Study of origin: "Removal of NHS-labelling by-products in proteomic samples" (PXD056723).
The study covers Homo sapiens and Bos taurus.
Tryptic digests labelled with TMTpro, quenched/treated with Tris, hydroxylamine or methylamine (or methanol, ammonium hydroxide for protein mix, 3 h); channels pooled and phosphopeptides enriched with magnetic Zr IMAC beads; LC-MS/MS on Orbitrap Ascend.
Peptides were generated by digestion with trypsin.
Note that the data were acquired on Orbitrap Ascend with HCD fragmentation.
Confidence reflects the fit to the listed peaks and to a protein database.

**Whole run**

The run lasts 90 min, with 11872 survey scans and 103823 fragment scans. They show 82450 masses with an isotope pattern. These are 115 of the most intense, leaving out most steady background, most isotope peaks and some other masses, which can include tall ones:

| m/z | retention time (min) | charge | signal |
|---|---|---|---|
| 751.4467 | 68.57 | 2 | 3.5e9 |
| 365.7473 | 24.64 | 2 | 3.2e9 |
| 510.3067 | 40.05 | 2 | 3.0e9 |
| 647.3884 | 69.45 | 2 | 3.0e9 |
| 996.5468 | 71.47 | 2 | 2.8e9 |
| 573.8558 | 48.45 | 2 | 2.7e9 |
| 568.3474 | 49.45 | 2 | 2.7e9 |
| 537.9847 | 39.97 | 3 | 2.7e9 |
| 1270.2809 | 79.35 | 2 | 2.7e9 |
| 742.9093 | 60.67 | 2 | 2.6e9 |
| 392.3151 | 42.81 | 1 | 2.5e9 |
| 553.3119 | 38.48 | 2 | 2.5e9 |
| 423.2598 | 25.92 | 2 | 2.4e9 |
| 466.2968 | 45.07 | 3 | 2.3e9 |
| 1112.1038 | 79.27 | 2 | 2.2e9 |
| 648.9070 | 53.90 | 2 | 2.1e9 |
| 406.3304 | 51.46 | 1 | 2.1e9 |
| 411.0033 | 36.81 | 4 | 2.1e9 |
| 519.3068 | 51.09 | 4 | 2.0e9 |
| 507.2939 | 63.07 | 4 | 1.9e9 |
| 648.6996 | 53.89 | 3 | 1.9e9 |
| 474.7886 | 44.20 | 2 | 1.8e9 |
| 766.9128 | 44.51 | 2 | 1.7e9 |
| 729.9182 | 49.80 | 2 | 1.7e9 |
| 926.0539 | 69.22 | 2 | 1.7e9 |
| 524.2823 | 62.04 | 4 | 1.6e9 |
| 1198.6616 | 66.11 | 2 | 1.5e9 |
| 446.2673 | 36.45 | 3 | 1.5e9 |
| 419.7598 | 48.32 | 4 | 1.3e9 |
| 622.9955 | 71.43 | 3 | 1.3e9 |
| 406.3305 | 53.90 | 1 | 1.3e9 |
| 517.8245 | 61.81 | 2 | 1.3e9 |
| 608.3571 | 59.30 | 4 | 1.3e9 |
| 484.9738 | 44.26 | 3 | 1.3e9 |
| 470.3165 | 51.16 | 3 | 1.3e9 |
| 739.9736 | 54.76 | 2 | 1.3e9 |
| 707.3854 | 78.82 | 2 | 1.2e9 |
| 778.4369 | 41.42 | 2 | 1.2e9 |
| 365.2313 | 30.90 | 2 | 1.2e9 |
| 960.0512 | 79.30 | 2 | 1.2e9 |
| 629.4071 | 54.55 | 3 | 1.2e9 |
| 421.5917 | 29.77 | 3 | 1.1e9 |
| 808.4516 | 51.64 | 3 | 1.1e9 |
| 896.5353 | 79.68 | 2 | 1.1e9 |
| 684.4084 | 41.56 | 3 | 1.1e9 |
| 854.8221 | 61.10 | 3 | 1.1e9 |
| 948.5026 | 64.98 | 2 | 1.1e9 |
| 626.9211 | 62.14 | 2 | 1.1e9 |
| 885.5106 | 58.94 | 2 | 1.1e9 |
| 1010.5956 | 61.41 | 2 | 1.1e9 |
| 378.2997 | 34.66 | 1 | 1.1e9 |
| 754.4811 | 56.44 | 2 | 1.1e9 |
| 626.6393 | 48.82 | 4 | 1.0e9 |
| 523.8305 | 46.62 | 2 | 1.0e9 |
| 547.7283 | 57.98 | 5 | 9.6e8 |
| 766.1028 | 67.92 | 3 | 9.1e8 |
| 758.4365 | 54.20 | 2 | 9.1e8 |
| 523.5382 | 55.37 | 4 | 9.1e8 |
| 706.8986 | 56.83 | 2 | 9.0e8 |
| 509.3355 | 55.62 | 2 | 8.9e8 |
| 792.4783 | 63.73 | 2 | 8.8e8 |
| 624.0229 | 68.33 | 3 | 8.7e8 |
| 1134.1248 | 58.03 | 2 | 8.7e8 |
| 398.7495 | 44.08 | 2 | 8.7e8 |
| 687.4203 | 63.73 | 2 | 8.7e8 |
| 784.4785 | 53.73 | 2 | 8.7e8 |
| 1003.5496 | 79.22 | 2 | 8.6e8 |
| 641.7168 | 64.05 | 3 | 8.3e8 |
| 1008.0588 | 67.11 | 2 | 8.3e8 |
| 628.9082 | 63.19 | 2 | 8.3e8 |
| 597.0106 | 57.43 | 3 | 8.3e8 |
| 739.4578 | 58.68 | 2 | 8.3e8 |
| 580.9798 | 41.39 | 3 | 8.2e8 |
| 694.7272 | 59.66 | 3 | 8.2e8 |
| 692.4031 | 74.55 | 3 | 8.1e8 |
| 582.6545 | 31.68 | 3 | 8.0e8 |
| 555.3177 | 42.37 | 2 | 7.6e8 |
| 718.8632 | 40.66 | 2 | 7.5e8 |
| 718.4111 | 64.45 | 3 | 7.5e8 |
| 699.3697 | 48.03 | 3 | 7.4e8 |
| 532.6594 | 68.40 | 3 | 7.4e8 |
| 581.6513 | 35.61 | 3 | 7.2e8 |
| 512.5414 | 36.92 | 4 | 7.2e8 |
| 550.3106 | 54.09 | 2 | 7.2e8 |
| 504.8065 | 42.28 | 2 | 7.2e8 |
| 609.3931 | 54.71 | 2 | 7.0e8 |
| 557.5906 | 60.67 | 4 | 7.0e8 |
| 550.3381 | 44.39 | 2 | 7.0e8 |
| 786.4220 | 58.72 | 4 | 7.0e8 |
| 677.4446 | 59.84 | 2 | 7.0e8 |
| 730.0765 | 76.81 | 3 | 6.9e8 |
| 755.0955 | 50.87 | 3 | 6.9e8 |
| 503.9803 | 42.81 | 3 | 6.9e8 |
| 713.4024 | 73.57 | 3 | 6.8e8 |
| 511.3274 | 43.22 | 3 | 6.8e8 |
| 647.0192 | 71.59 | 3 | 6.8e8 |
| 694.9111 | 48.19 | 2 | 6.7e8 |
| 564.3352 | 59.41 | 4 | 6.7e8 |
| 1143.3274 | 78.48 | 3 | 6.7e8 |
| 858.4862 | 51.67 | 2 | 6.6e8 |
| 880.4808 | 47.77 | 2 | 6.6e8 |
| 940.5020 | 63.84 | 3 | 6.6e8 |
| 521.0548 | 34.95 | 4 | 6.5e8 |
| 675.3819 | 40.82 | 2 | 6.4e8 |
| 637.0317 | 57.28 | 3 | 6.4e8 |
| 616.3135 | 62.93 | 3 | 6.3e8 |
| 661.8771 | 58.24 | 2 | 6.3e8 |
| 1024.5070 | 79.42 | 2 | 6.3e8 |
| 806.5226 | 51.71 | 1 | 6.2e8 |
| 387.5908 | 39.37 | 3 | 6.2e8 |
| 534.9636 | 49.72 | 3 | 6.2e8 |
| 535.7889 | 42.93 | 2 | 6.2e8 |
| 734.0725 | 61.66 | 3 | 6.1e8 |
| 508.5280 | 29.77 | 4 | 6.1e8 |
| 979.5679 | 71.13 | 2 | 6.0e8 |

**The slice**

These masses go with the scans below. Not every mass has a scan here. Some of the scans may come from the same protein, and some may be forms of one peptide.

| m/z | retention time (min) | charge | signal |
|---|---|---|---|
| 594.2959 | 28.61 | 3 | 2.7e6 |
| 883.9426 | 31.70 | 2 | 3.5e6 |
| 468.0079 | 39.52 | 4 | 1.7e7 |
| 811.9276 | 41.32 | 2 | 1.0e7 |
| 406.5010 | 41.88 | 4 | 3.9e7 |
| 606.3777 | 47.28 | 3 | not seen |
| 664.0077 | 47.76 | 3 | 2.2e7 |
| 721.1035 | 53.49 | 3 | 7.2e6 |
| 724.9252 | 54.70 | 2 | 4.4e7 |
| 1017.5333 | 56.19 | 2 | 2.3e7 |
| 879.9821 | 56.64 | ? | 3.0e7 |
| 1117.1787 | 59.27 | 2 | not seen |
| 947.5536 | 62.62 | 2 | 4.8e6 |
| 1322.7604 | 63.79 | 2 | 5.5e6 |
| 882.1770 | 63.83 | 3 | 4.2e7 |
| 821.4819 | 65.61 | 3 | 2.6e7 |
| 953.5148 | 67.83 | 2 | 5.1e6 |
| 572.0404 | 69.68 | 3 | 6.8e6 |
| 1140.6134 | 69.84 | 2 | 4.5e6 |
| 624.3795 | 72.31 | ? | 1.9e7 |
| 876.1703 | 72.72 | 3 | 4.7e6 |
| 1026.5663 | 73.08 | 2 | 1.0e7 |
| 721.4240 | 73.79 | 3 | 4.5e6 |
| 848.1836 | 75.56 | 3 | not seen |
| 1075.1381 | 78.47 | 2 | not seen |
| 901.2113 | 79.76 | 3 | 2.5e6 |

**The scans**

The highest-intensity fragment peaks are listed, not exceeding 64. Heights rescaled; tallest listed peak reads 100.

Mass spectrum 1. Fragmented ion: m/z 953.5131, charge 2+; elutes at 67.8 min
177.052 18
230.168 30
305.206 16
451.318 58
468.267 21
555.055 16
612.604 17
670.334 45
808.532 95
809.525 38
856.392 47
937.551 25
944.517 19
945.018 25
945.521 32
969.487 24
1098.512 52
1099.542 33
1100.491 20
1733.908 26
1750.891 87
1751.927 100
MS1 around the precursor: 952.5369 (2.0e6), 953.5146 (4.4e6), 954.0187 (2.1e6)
Assignments: 451.318 = y1+ | 670.334 = b3+ | 808.532 = y4+ | 856.392 = b5+ | 937.551 = y5+ | 944.517 = precursor-H2O++ | 945.018 = precursor-NH3++ | 945.521 = precursor-NH3++ M+1 | 969.487 = b6+ | 1098.512 = b7+
Possible identities:
1. [TMTpro]-YSDADIEPFLK[TMTpro], probability 99%

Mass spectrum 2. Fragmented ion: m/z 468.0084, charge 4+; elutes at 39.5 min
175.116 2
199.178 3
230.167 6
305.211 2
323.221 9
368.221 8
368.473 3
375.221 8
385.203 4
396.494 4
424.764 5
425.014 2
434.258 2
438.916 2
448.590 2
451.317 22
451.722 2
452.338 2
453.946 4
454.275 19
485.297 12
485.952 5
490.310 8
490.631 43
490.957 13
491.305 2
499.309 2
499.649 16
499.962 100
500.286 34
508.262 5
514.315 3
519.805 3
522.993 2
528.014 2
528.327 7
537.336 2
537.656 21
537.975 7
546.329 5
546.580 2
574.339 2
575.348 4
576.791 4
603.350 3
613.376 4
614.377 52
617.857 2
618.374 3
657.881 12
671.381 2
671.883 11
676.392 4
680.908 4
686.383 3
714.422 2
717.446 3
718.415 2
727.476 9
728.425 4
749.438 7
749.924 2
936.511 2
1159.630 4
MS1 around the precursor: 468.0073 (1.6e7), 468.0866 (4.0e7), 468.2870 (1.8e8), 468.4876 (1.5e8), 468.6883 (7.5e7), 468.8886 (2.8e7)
Assignments: 175.116 = y1+ | 305.211 = intact tag | 434.258 = b1+ | 451.722 = y8++ | 508.262 = y9++ | 576.791 = y10++ | 618.374 = b3+ | 717.446 = b4+
Possible identities:
1. [TMTpro]-EIAVHIGDRDNAVR, probability 90%

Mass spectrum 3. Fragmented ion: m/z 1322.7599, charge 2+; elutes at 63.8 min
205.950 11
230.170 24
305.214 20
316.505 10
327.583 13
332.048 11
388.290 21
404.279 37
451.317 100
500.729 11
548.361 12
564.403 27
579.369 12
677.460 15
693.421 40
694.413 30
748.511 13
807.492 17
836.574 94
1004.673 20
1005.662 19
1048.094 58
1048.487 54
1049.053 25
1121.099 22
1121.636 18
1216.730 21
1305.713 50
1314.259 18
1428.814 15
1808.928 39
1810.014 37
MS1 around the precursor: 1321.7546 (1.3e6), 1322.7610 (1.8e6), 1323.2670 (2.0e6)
Assignments: 305.214 = intact tag | 404.279 = b1+ | 451.317 = y1+ | 564.403 = y2+ | 748.511 = y4+ | 836.574 = b2+ | 1004.673 = b4+ | 1216.730 = b6+ | 1314.259 = precursor-NH3++ | 1428.814 = y10+ | 1808.928 = y14+
Possible identities:
1. [TMTpro]-VK[TMTpro]PAPDETSFSEALLK[TMTpro], probability 90%

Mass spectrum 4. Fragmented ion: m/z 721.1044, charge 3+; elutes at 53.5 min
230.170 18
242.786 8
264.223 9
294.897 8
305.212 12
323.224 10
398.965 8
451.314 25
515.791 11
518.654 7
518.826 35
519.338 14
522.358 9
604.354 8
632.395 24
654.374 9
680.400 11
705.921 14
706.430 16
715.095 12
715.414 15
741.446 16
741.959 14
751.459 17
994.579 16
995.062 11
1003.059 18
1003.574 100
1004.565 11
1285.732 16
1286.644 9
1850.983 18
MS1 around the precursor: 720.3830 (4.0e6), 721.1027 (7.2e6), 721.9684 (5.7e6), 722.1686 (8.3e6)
Assignments: 305.212 = intact tag | 451.314 = y1+ | 518.826 = b4++ | 522.358 = y2+ | 632.395 = b6++ | 705.921 = b7++ | 715.095 = precursor-H2O+++ | 741.446 = b8++ | 751.459 = y5+
Possible identities:
1. [TMTpro]-AK[TMTpro]LDVQFAGTAK[TMTpro], probability 99%

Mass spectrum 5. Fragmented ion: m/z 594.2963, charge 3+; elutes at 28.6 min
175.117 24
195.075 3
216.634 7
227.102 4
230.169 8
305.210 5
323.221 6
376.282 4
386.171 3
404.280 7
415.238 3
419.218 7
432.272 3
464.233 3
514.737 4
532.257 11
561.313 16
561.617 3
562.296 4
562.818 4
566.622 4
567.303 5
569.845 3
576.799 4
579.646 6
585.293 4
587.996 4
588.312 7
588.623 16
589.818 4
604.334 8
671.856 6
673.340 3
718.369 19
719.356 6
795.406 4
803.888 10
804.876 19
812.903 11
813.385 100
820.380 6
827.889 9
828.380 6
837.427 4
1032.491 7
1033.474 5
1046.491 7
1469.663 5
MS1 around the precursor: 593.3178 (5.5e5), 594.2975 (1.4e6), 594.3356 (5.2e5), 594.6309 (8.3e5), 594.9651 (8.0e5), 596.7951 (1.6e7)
Assignments: 175.117 = y1+ | 216.634 = y3++ | 305.210 = intact tag | 415.238 = y3-NH3+ | 419.218 = y6++ | 432.272 = y3+ | 532.257 = y8++ | 561.313 = y4+ | 588.623 = precursor-NH3+++ | 604.334 = b4+ | 673.340 = y5-NH3+ | 718.369 = b5+ | 803.888 = b12++ | 820.380 = y6-NH3+ | 837.427 = y6+ | 1046.491 = y8-NH3+
Possible identities:
1. [TMTpro]-GAGNNPEFEETRR, probability 99%

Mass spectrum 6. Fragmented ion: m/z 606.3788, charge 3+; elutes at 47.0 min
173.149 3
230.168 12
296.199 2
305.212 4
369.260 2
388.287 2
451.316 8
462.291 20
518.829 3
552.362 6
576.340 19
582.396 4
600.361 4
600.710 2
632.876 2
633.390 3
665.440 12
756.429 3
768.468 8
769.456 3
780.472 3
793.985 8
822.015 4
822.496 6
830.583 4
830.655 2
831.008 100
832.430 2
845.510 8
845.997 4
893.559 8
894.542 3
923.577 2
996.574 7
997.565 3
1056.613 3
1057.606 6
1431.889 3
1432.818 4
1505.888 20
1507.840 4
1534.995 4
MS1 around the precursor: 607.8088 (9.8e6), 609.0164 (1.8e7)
Assignments: 305.212 = intact tag | 369.260 = b1++ | 451.316 = y1+ | 462.291 = b3++ | 518.829 = b4++ | 552.362 = y2+ | 600.710 = precursor-NH3+++ | 633.390 = b7++ | 894.542 = y6+ | 923.577 = b3+
Possible identities:
1. [TMTpro]-K[TMTpro]EGLASATK[TMTpro], probability 60%
2. none of these, probability 40%

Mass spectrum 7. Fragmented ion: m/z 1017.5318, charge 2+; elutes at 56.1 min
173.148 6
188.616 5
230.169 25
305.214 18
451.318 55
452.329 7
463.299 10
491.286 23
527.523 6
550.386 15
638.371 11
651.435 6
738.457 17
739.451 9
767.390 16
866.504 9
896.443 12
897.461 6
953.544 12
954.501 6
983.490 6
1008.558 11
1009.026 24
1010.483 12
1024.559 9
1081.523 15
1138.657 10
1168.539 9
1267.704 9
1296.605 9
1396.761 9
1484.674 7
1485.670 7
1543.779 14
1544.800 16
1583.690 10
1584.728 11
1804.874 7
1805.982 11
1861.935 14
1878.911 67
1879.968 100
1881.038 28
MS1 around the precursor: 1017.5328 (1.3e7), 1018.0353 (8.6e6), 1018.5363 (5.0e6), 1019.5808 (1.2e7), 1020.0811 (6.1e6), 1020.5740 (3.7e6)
Assignments: 305.214 = intact tag | 451.318 = y1+ | 463.299 = a1+ | 491.286 = b1+ | 550.386 = y2+ | 638.371 = b2+ | 651.435 = y3+ | 738.457 = y4+ | 767.390 = b3+ | 866.504 = y5+ | 896.443 = b4+ | 953.544 = y6+ | 1008.558 = precursor-H2O++ | 1009.026 = precursor-NH3++ | 1010.483 = b5+ | 1081.523 = b6+ | 1138.657 = y8+ | 1168.539 = b7+ | 1267.704 = y9+ | 1296.605 = b8+ | 1484.674 = b10+ | 1485.670 = b10+ M+1 | 1543.779 = y11+
Possible identities:
1. [TMTpro]-WFEENASQSTVK[TMTpro], probability 99%

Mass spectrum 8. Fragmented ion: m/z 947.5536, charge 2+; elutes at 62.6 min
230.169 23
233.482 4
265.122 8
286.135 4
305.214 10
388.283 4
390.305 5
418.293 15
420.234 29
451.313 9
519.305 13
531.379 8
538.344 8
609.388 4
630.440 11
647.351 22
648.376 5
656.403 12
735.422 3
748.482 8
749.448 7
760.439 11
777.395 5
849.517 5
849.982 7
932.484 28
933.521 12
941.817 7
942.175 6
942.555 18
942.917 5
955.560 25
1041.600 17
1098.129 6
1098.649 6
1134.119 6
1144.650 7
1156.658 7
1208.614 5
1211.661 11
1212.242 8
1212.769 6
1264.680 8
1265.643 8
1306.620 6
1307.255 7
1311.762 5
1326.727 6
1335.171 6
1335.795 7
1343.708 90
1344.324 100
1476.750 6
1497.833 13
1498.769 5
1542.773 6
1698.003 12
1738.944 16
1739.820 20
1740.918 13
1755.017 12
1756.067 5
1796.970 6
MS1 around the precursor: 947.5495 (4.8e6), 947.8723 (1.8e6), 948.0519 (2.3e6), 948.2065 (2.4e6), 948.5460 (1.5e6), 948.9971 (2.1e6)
Assignments: 390.305 = a1+ | 418.293 = b1+ | 451.313 = y1+ | 531.379 = b2+ | 538.344 = y2+ | 609.388 = y3+ | 630.440 = b3+
Possible identities:
1. [TMTpro]-ILVGPSEIGDASK[TMTpro], probability 90%

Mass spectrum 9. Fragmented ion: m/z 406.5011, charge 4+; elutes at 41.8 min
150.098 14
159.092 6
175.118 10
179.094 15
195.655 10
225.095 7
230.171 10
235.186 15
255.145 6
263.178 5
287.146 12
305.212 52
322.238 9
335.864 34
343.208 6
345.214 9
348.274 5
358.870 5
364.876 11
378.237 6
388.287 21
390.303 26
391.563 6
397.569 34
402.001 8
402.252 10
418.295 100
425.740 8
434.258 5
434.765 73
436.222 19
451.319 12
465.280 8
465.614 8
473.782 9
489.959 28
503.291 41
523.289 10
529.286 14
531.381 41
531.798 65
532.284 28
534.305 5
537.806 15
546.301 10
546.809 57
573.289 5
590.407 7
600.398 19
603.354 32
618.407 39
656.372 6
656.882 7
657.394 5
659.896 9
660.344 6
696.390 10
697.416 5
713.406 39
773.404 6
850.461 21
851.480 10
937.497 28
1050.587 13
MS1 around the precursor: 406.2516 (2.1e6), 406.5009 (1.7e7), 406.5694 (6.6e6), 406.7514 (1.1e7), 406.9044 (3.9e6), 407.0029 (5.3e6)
Assignments: 225.095 = SH internal | 305.212 = intact tag | 335.864 = y6+++ | 364.876 = y7+++ | 378.237 = b4++ | 390.303 = a1+ | 391.563 = b8+++ | 402.001 = precursor-H2O++++ | 402.252 = precursor-H2O++++ M+1 | 418.295 = b1+ | 434.765 = y5++ | 451.319 = y1+ | 503.291 = y6++ | 531.381 = b2+ | 537.806 = y7-H2O++ | 546.809 = y7++ | 590.407 = a3+ | 600.398 = b3-H2O+ | 603.354 = y8++ | 618.407 = b3+
Possible identities:
1. [TMTpro]-ILSHGGFRK[TMTpro], probability 95%

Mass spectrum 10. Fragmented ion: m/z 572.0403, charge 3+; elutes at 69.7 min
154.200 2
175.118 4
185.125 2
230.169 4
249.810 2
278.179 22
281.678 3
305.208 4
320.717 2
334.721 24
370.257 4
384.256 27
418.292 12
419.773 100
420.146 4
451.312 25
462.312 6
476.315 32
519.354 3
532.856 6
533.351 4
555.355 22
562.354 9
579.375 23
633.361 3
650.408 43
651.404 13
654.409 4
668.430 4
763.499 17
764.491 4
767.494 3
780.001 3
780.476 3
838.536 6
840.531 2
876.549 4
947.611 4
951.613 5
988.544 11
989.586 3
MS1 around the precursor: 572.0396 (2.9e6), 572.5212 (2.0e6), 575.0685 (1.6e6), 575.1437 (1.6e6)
Assignments: 185.125 = AL internal | 278.179 = b2++ | 281.678 = y2-NH3++ | 305.208 = intact tag | 334.721 = b3++ | 384.256 = b4++ | 418.292 = b1+ | 419.773 = b5++ | 451.312 = y1+ | 476.315 = b6++ | 532.856 = b7++ | 555.355 = b2+ | 562.354 = y2-NH3+ | 579.375 = y2+ | 650.408 = y3+ | 668.430 = b3+ | 763.499 = y4+ | 767.494 = b4+ | 838.536 = b5+ | 947.611 = y6+ | 951.613 = b6+
Possible identities:
1. [TMTpro]-LHIVALIAQK[TMTpro], probability 99%

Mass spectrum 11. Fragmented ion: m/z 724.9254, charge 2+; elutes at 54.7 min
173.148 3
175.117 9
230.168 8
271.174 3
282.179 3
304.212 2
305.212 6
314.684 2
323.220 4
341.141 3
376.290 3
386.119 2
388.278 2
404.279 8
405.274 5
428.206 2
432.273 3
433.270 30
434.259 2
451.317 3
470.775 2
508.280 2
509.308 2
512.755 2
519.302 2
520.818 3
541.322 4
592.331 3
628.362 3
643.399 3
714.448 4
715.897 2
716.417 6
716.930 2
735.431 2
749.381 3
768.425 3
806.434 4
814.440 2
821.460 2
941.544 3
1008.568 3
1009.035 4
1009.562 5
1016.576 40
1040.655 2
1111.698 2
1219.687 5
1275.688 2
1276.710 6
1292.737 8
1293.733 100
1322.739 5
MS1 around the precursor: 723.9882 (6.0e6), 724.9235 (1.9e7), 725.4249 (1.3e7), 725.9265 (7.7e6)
Assignments: 175.117 = y1+ | 282.179 = PLA internal | 305.212 = intact tag | 405.274 = a1+ | 433.270 = b1+ | 508.280 = y4+ | 643.399 = b3+ | 714.448 = b4+ | 716.417 = precursor-NH3++ | 806.434 = y7+ | 1016.576 = y9+ | 1040.655 = b7+ | 1111.698 = b8+
Possible identities:
1. [TMTpro]-QPLALNVAYR, probability 99%

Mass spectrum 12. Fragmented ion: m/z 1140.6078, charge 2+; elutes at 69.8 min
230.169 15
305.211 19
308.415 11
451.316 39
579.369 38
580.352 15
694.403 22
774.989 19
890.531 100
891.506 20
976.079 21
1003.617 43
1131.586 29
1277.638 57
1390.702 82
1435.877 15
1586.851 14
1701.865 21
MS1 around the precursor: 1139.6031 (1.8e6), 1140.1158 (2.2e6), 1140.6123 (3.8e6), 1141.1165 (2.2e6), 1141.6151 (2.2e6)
Assignments: 451.316 = y1+ | 579.369 = y2+ | 694.403 = y3+ | 774.989 = y8++ | 890.531 = y5+ | 976.079 = y11++ | 1003.617 = y6+ | 1277.638 = b8+ | 1390.702 = b9+ | 1586.851 = b11+ | 1701.865 = b12+
Possible identities:
1. [Acetyl]-GDDSEWLK[TMTpro]LPVDQK[TMTpro], probability 99%

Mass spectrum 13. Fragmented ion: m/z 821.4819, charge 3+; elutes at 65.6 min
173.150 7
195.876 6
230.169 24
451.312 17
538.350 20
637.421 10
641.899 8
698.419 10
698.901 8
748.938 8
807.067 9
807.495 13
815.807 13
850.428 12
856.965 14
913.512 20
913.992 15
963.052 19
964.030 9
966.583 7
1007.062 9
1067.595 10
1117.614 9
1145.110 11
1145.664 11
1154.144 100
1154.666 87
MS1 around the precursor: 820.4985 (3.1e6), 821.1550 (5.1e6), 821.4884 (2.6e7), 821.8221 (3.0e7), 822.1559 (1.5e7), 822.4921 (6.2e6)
Assignments: 451.312 = y1+ | 538.350 = y2+ | 637.421 = y3+ | 698.419 = b7++ | 748.938 = b8++ | 815.807 = precursor-NH3+++ | 850.428 = b5+ | 856.965 = b10++ | 913.512 = b11++ | 963.052 = b12++ | 966.583 = y6+
Possible identities:
1. [TMTpro]-TEISDK[TMTpro]ITSELVSK[TMTpro], probability 90%

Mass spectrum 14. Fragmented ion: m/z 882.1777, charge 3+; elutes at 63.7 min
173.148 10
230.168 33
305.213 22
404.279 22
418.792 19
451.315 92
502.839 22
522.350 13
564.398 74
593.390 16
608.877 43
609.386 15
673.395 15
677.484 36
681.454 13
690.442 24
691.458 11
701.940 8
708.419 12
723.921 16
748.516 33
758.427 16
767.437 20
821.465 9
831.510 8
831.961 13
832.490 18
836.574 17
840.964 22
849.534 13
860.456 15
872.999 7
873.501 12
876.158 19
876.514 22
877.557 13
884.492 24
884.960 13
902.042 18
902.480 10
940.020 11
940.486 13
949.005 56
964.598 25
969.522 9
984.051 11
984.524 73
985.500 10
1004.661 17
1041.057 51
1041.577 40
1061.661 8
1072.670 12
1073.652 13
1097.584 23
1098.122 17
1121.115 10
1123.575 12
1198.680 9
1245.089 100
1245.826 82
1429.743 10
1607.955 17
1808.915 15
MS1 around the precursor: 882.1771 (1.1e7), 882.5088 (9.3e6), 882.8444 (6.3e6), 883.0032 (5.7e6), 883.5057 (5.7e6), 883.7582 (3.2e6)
The same neutral mass as scan 3, at another charge and at about the same time. Shared peaks include scan 3's b1+, b2+, b4+, y1+, y2+, y4+ and y14+.
Assignments: 305.213 = intact tag | 404.279 = b1+ | 418.792 = b2++ | 451.315 = y1+ | 502.839 = b4++ | 564.398 = y2+ | 608.877 = b6++ | 673.395 = b7++ | 677.484 = y3+ | 723.921 = b8++ | 748.516 = y4+ | 758.427 = b9-H2O++ | 767.437 = b9++ | 831.961 = b10-H2O++ | 836.574 = b2+ | 840.964 = b10++ | 876.158 = precursor-H2O+++ | 876.514 = precursor-NH3+++ | 877.557 = y5+ | 884.492 = b11++ | 940.486 = b12-NH3++ | 949.005 = b12++ | 964.598 = y6+ | 984.524 = b13++ | 1004.661 = b4+ | 1041.057 = b14++ | 1097.584 = b15++ | 1121.115 = y15++ | 1198.680 = y8+ | 1808.915 = y14+
Possible identities:
1. [TMTpro]-VK[TMTpro]PAPDETSFSEALLK[TMTpro], probability 99%

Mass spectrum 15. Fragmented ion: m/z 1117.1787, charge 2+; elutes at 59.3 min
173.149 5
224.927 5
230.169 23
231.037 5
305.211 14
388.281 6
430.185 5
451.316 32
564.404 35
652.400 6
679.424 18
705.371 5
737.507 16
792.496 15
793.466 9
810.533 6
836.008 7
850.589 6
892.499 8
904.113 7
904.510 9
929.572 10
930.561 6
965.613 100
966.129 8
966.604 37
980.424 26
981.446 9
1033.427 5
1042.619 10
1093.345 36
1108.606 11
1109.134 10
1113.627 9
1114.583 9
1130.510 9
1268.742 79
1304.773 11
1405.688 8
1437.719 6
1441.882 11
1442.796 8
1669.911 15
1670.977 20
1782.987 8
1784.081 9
Assignments: 305.211 = intact tag | 451.316 = y1+ | 564.404 = y2+ | 679.424 = y3+ | 737.507 = b1+ | 792.496 = y4+ | 850.589 = b2+ | 929.572 = y5+ | 965.613 = b3+ | 1268.742 = y8+ | 1304.773 = b6+ | 1441.882 = b7+
Possible identities:
1. [TMTpro]-K[TMTpro]LDPELHLDIK[TMTpro], probability 99%

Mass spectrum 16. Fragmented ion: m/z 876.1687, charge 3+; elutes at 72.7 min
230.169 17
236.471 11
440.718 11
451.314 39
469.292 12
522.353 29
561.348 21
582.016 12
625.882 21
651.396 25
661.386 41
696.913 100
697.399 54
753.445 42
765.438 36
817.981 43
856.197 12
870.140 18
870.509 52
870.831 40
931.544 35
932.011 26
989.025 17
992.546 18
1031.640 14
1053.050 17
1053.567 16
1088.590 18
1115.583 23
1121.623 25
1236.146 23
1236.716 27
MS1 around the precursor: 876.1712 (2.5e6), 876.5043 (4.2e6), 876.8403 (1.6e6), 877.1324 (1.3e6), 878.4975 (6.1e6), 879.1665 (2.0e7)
Assignments: 451.314 = y1+ | 469.292 = b3++ | 522.353 = y2+ | 561.348 = b5++ | 625.882 = b6++ | 651.396 = y3+ | 661.386 = b7++ | 696.913 = b8++ | 753.445 = b9++ | 765.438 = y4+ | 817.981 = b10++ | 870.509 = precursor-NH3+++ | 931.544 = b12++ | 992.546 = y6+ | 1088.590 = b15++ | 1121.623 = y7+
Possible identities:
1. [TMTpro]-K[TMTpro]AEALEAAIENLNEAK[TMTpro], probability 99%

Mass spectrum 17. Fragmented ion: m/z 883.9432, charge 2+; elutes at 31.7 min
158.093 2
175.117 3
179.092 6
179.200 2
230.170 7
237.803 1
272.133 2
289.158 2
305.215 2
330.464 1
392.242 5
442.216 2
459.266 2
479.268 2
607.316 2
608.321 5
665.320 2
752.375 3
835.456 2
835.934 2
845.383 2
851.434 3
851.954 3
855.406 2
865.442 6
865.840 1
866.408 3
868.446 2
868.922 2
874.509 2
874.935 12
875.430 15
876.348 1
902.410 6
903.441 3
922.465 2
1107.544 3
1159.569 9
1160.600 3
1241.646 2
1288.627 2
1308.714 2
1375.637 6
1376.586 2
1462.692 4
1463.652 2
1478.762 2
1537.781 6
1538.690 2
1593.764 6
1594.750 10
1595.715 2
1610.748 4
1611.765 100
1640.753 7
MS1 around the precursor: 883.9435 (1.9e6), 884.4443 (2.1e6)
Assignments: 158.093 = y1-NH3+ | 175.117 = y1+ | 272.133 = y3-NH3+ | 289.158 = y3+ | 392.242 = b1+ | 459.266 = y5+ | 479.268 = b2+ | 608.321 = b3+ | 752.375 = b5+ | 865.442 = b6+ | 874.935 = precursor-H2O++ | 875.430 = precursor-NH3++ | 922.465 = b7+ | 1107.544 = b9+ | 1159.569 = y13+ | 1288.627 = y14+ | 1375.637 = y15+ | 1478.762 = b13+
Possible identities:
1. [TMTpro]-SSEGSLGGQNSGIGGR, probability 99%

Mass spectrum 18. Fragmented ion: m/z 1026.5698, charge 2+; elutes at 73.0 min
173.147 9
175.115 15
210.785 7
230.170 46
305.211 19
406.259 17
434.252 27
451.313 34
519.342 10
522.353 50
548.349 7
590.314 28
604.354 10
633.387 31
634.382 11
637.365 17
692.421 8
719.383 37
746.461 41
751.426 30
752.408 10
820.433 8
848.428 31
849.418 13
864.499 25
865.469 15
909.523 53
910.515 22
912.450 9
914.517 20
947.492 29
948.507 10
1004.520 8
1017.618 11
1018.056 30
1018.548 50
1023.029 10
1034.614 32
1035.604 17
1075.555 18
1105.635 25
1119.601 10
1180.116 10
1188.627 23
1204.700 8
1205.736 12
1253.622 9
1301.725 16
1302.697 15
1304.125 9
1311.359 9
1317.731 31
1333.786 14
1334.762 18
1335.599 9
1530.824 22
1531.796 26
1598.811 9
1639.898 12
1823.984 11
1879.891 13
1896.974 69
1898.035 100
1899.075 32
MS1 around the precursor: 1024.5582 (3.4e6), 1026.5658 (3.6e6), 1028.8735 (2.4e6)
Assignments: 305.211 = intact tag | 406.259 = a1+ | 434.252 = b1+ | 451.313 = y1+ | 522.353 = y2+ | 604.354 = b3+ | 719.383 = b4+ | 751.426 = y4+ | 820.433 = a5+ | 848.428 = b5+ | 864.499 = y5+ | 947.492 = b6+ | 1018.056 = precursor-NH3++ | 1018.548 = b7+ | 1034.614 = y7+ | 1075.555 = b8+ | 1105.635 = y8+ | 1188.627 = b9+ | 1204.700 = y9+ | 1301.725 = b10+ | 1333.786 = y10+ | 1530.824 = b12+
Possible identities:
1. [TMTpro]-EGLDEVAGIINDAK[TMTpro], probability 99%

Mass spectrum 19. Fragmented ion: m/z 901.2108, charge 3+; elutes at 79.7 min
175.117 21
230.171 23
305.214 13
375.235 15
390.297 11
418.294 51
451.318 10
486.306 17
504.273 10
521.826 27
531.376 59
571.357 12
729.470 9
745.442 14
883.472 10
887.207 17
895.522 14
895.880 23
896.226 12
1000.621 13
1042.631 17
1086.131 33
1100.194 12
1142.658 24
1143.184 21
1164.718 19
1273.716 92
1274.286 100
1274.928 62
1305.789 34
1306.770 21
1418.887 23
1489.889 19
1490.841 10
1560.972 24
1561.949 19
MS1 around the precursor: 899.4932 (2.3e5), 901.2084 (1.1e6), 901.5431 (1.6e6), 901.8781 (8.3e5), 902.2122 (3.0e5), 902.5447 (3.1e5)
Assignments: 175.117 = y1+ | 305.214 = intact tag | 375.235 = y3+ | 390.297 = a1+ | 418.294 = b1+ | 504.273 = y4+ | 531.376 = b2+ | 729.470 = b4+ | 745.442 = y11++ | 895.522 = precursor-NH3+++ | 1000.621 = b14++ | 1042.631 = b7+ | 1086.131 = y18++ | 1142.658 = y19++ | 1305.789 = y9+ | 1418.887 = y10+ | 1489.889 = y11+
Possible identities:
1. [TMTpro]-ILPTLEAVAALGNK[TMTpro]VVESLR, probability 99%

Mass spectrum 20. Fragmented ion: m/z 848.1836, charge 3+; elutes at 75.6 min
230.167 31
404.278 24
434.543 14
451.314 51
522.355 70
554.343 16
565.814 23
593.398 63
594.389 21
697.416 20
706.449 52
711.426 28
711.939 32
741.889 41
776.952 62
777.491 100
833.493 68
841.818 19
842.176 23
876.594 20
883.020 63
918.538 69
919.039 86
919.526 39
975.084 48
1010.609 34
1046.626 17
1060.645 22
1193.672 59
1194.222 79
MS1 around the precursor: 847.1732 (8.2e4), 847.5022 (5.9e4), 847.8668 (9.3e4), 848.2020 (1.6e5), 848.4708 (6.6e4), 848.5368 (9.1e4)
Assignments: 404.278 = b1+ | 451.314 = y1+ | 522.355 = y2+ | 554.343 = b5++ | 593.398 = y3+ | 711.426 = b8++ | 776.952 = b9++ | 833.493 = b10++ | 842.176 = precursor-NH3+++ | 876.594 = y6+ | 883.020 = b11++ | 918.538 = b12++ | 919.039 = b12++ M+1 | 975.084 = b13++ | 1010.609 = b14++ | 1060.645 = y15-H2O++
Possible identities:
1. [TMTpro]-VVGK[TMTpro]DTNVMLVALAAK[TMTpro] with an M+1 precursor, probability 99%

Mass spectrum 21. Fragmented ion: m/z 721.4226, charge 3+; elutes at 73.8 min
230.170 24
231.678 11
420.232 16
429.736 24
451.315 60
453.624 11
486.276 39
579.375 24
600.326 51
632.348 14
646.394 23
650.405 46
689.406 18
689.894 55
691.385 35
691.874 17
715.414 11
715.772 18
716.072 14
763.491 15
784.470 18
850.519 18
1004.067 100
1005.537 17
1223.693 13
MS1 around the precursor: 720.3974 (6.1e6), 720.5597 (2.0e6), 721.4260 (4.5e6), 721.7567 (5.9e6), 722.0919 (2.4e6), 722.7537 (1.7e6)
Assignments: 429.736 = b5++ | 451.315 = y1+ | 486.276 = b6++ | 579.375 = y2+ | 600.326 = b8++ | 650.405 = y3+ | 691.385 = b10-H2O++ | 715.414 = precursor-H2O+++ | 763.491 = y4+ | 850.519 = y5+
Possible identities:
1. [TMTpro]-HSLSELIDISIAQK[TMTpro], probability 99%

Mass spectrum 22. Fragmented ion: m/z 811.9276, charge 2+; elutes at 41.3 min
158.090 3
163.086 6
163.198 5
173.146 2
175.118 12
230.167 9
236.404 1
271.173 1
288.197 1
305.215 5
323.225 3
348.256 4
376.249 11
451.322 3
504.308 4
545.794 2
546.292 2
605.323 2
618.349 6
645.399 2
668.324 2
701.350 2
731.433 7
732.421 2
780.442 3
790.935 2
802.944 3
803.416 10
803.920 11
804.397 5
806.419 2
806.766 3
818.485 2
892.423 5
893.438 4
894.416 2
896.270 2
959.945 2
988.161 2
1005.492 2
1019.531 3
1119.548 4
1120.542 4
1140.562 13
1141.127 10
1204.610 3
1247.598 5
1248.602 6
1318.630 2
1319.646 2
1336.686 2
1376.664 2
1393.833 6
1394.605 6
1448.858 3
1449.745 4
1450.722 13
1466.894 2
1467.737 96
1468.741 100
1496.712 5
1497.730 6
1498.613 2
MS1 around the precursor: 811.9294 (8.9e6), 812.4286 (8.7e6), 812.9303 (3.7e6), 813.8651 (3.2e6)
Assignments: 158.090 = y1-NH3+ | 175.118 = y1+ | 271.173 = y2-NH3+ | 288.197 = y2+ | 305.215 = intact tag | 348.256 = a1+ | 376.249 = b1+ | 504.308 = b2+ | 618.349 = b3+ | 731.433 = b4+ | 803.416 = precursor-NH3++ | 803.920 = precursor-NH3++ M+1 | 892.423 = y8+ | 1019.531 = b7+ | 1119.548 = y10+ | 1204.610 = b9+ | 1247.598 = y11+ | 1248.602 = y11+ M+1 | 1318.630 = b10-NH3+
Possible identities:
1. [TMTpro]-AQNISSNANMLR, probability 99%

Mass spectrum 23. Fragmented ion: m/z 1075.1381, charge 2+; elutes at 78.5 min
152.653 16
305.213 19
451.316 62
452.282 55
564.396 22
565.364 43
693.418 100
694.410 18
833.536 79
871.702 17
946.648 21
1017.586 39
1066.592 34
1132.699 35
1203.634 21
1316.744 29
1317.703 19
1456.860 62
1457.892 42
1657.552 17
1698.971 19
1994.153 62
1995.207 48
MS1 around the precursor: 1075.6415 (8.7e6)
Assignments: 305.213 = intact tag | 451.316 = y1+ | 452.282 = b1+ | 564.396 = y2+ | 565.364 = b2+ | 693.418 = b3+ | 833.536 = y5+ | 1017.586 = b6+ | 1132.699 = y8+ | 1316.744 = b9+ | 1456.860 = y11+ | 1698.971 = b13+
Possible identities:
1. [TMTpro]-FIQPNIGELPTALK[TMTpro], probability 99%

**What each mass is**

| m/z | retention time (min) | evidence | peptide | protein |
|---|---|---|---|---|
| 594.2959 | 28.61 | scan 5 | [TMTpro]-GAGNNPEFEETRR | LIMD1 |
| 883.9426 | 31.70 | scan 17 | [TMTpro]-SSEGSLGGQNSGIGGR | LIMD1 |
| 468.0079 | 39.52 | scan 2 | [TMTpro]-EIAVHIGDRDNAVR | CKAP5 |
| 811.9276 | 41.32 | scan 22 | [TMTpro]-AQNISSNANMLR | CKAP5 |
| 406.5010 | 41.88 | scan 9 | [TMTpro]-ILSHGGFRK[TMTpro] | ILF2 |
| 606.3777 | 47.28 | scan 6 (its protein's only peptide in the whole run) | [TMTpro]-K[TMTpro]EGLASATK[TMTpro] (uncertain) | RREB1, if the peptide is right (rests on one peptide) |
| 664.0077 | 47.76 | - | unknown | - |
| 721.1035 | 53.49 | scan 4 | [TMTpro]-AK[TMTpro]LDVQFAGTAK[TMTpro] | FLNC |
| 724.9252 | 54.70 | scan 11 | [TMTpro]-QPLALNVAYR | ILF2 |
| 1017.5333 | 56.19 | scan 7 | [TMTpro]-WFEENASQSTVK[TMTpro] | ILF2 |
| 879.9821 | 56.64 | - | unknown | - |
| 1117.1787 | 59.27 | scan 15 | [TMTpro]-K[TMTpro]LDPELHLDIK[TMTpro] | ILF2 |
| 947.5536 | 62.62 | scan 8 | [TMTpro]-ILVGPSEIGDASK[TMTpro] | FLNC |
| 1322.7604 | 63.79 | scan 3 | [TMTpro]-VK[TMTpro]PAPDETSFSEALLK[TMTpro] | ILF2 |
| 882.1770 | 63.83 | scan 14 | [TMTpro]-VK[TMTpro]PAPDETSFSEALLK[TMTpro] | ILF2 |
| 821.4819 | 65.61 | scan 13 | [TMTpro]-TEISDK[TMTpro]ITSELVSK[TMTpro] | CKAP5 |
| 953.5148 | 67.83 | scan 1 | [TMTpro]-YSDADIEPFLK[TMTpro] | CKAP5 |
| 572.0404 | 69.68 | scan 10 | [TMTpro]-LHIVALIAQK[TMTpro] | CKAP5 |
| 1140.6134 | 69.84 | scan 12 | [Acetyl]-GDDSEWLK[TMTpro]LPVDQK[TMTpro] | CKAP5 |
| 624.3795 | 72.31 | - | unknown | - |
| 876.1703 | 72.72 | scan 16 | [TMTpro]-K[TMTpro]AEALEAAIENLNEAK[TMTpro] | ANAPC5 |
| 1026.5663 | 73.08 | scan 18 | [TMTpro]-EGLDEVAGIINDAK[TMTpro] | CKAP5 |
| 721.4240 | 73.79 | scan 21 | [TMTpro]-HSLSELIDISIAQK[TMTpro] | ANAPC5 |
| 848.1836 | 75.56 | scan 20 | [TMTpro]-VVGK[TMTpro]DTNVMLVALAAK[TMTpro] with an M+1 precursor | CKAP5 |
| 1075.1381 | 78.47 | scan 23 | [TMTpro]-FIQPNIGELPTALK[TMTpro] | CKAP5 |
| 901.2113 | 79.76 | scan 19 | [TMTpro]-ILPTLEAVAALGNK[TMTpro]VVESLR | ILF2 |

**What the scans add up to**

- Scans 1, 2, 10, 12, 13, 18, 20, 22 and 23: 9 peptides of Cytoskeleton-associated protein 5 (CKAP5, Q14008). These scans cover residues 2-15, 327-342, 662-671, 855-868, 879-906, 1370-1383, 1442-1453 and 1860-1870 of its 2032 residues.
- Scans 3, 7, 9, 11, 14, 15 and 19: 6 peptides of Interleukin enhancer-binding factor 2 (ILF2, Q12905). These scans cover residues 44-59, 128-147, 186-196, 210-221, 260-269 and 320-328 of its 390 residues.
- Scans 4 and 8: 2 peptides of Filamin-C (FLNC, Q14315). These scans cover residues 900-911 and 2031-2043 of its 2725 residues.
- Scans 5 and 17: 2 peptides of LIM domain-containing protein 1 (LIMD1, Q9UGP4). These scans cover residues 34-46 and 239-254 of its 676 residues.
- Scans 16 and 21: 2 peptides of Anaphase-promoting complex subunit 5 (ANAPC5, Q9UJX4). These scans cover residues 412-425 and 683-698 of its 755 residues.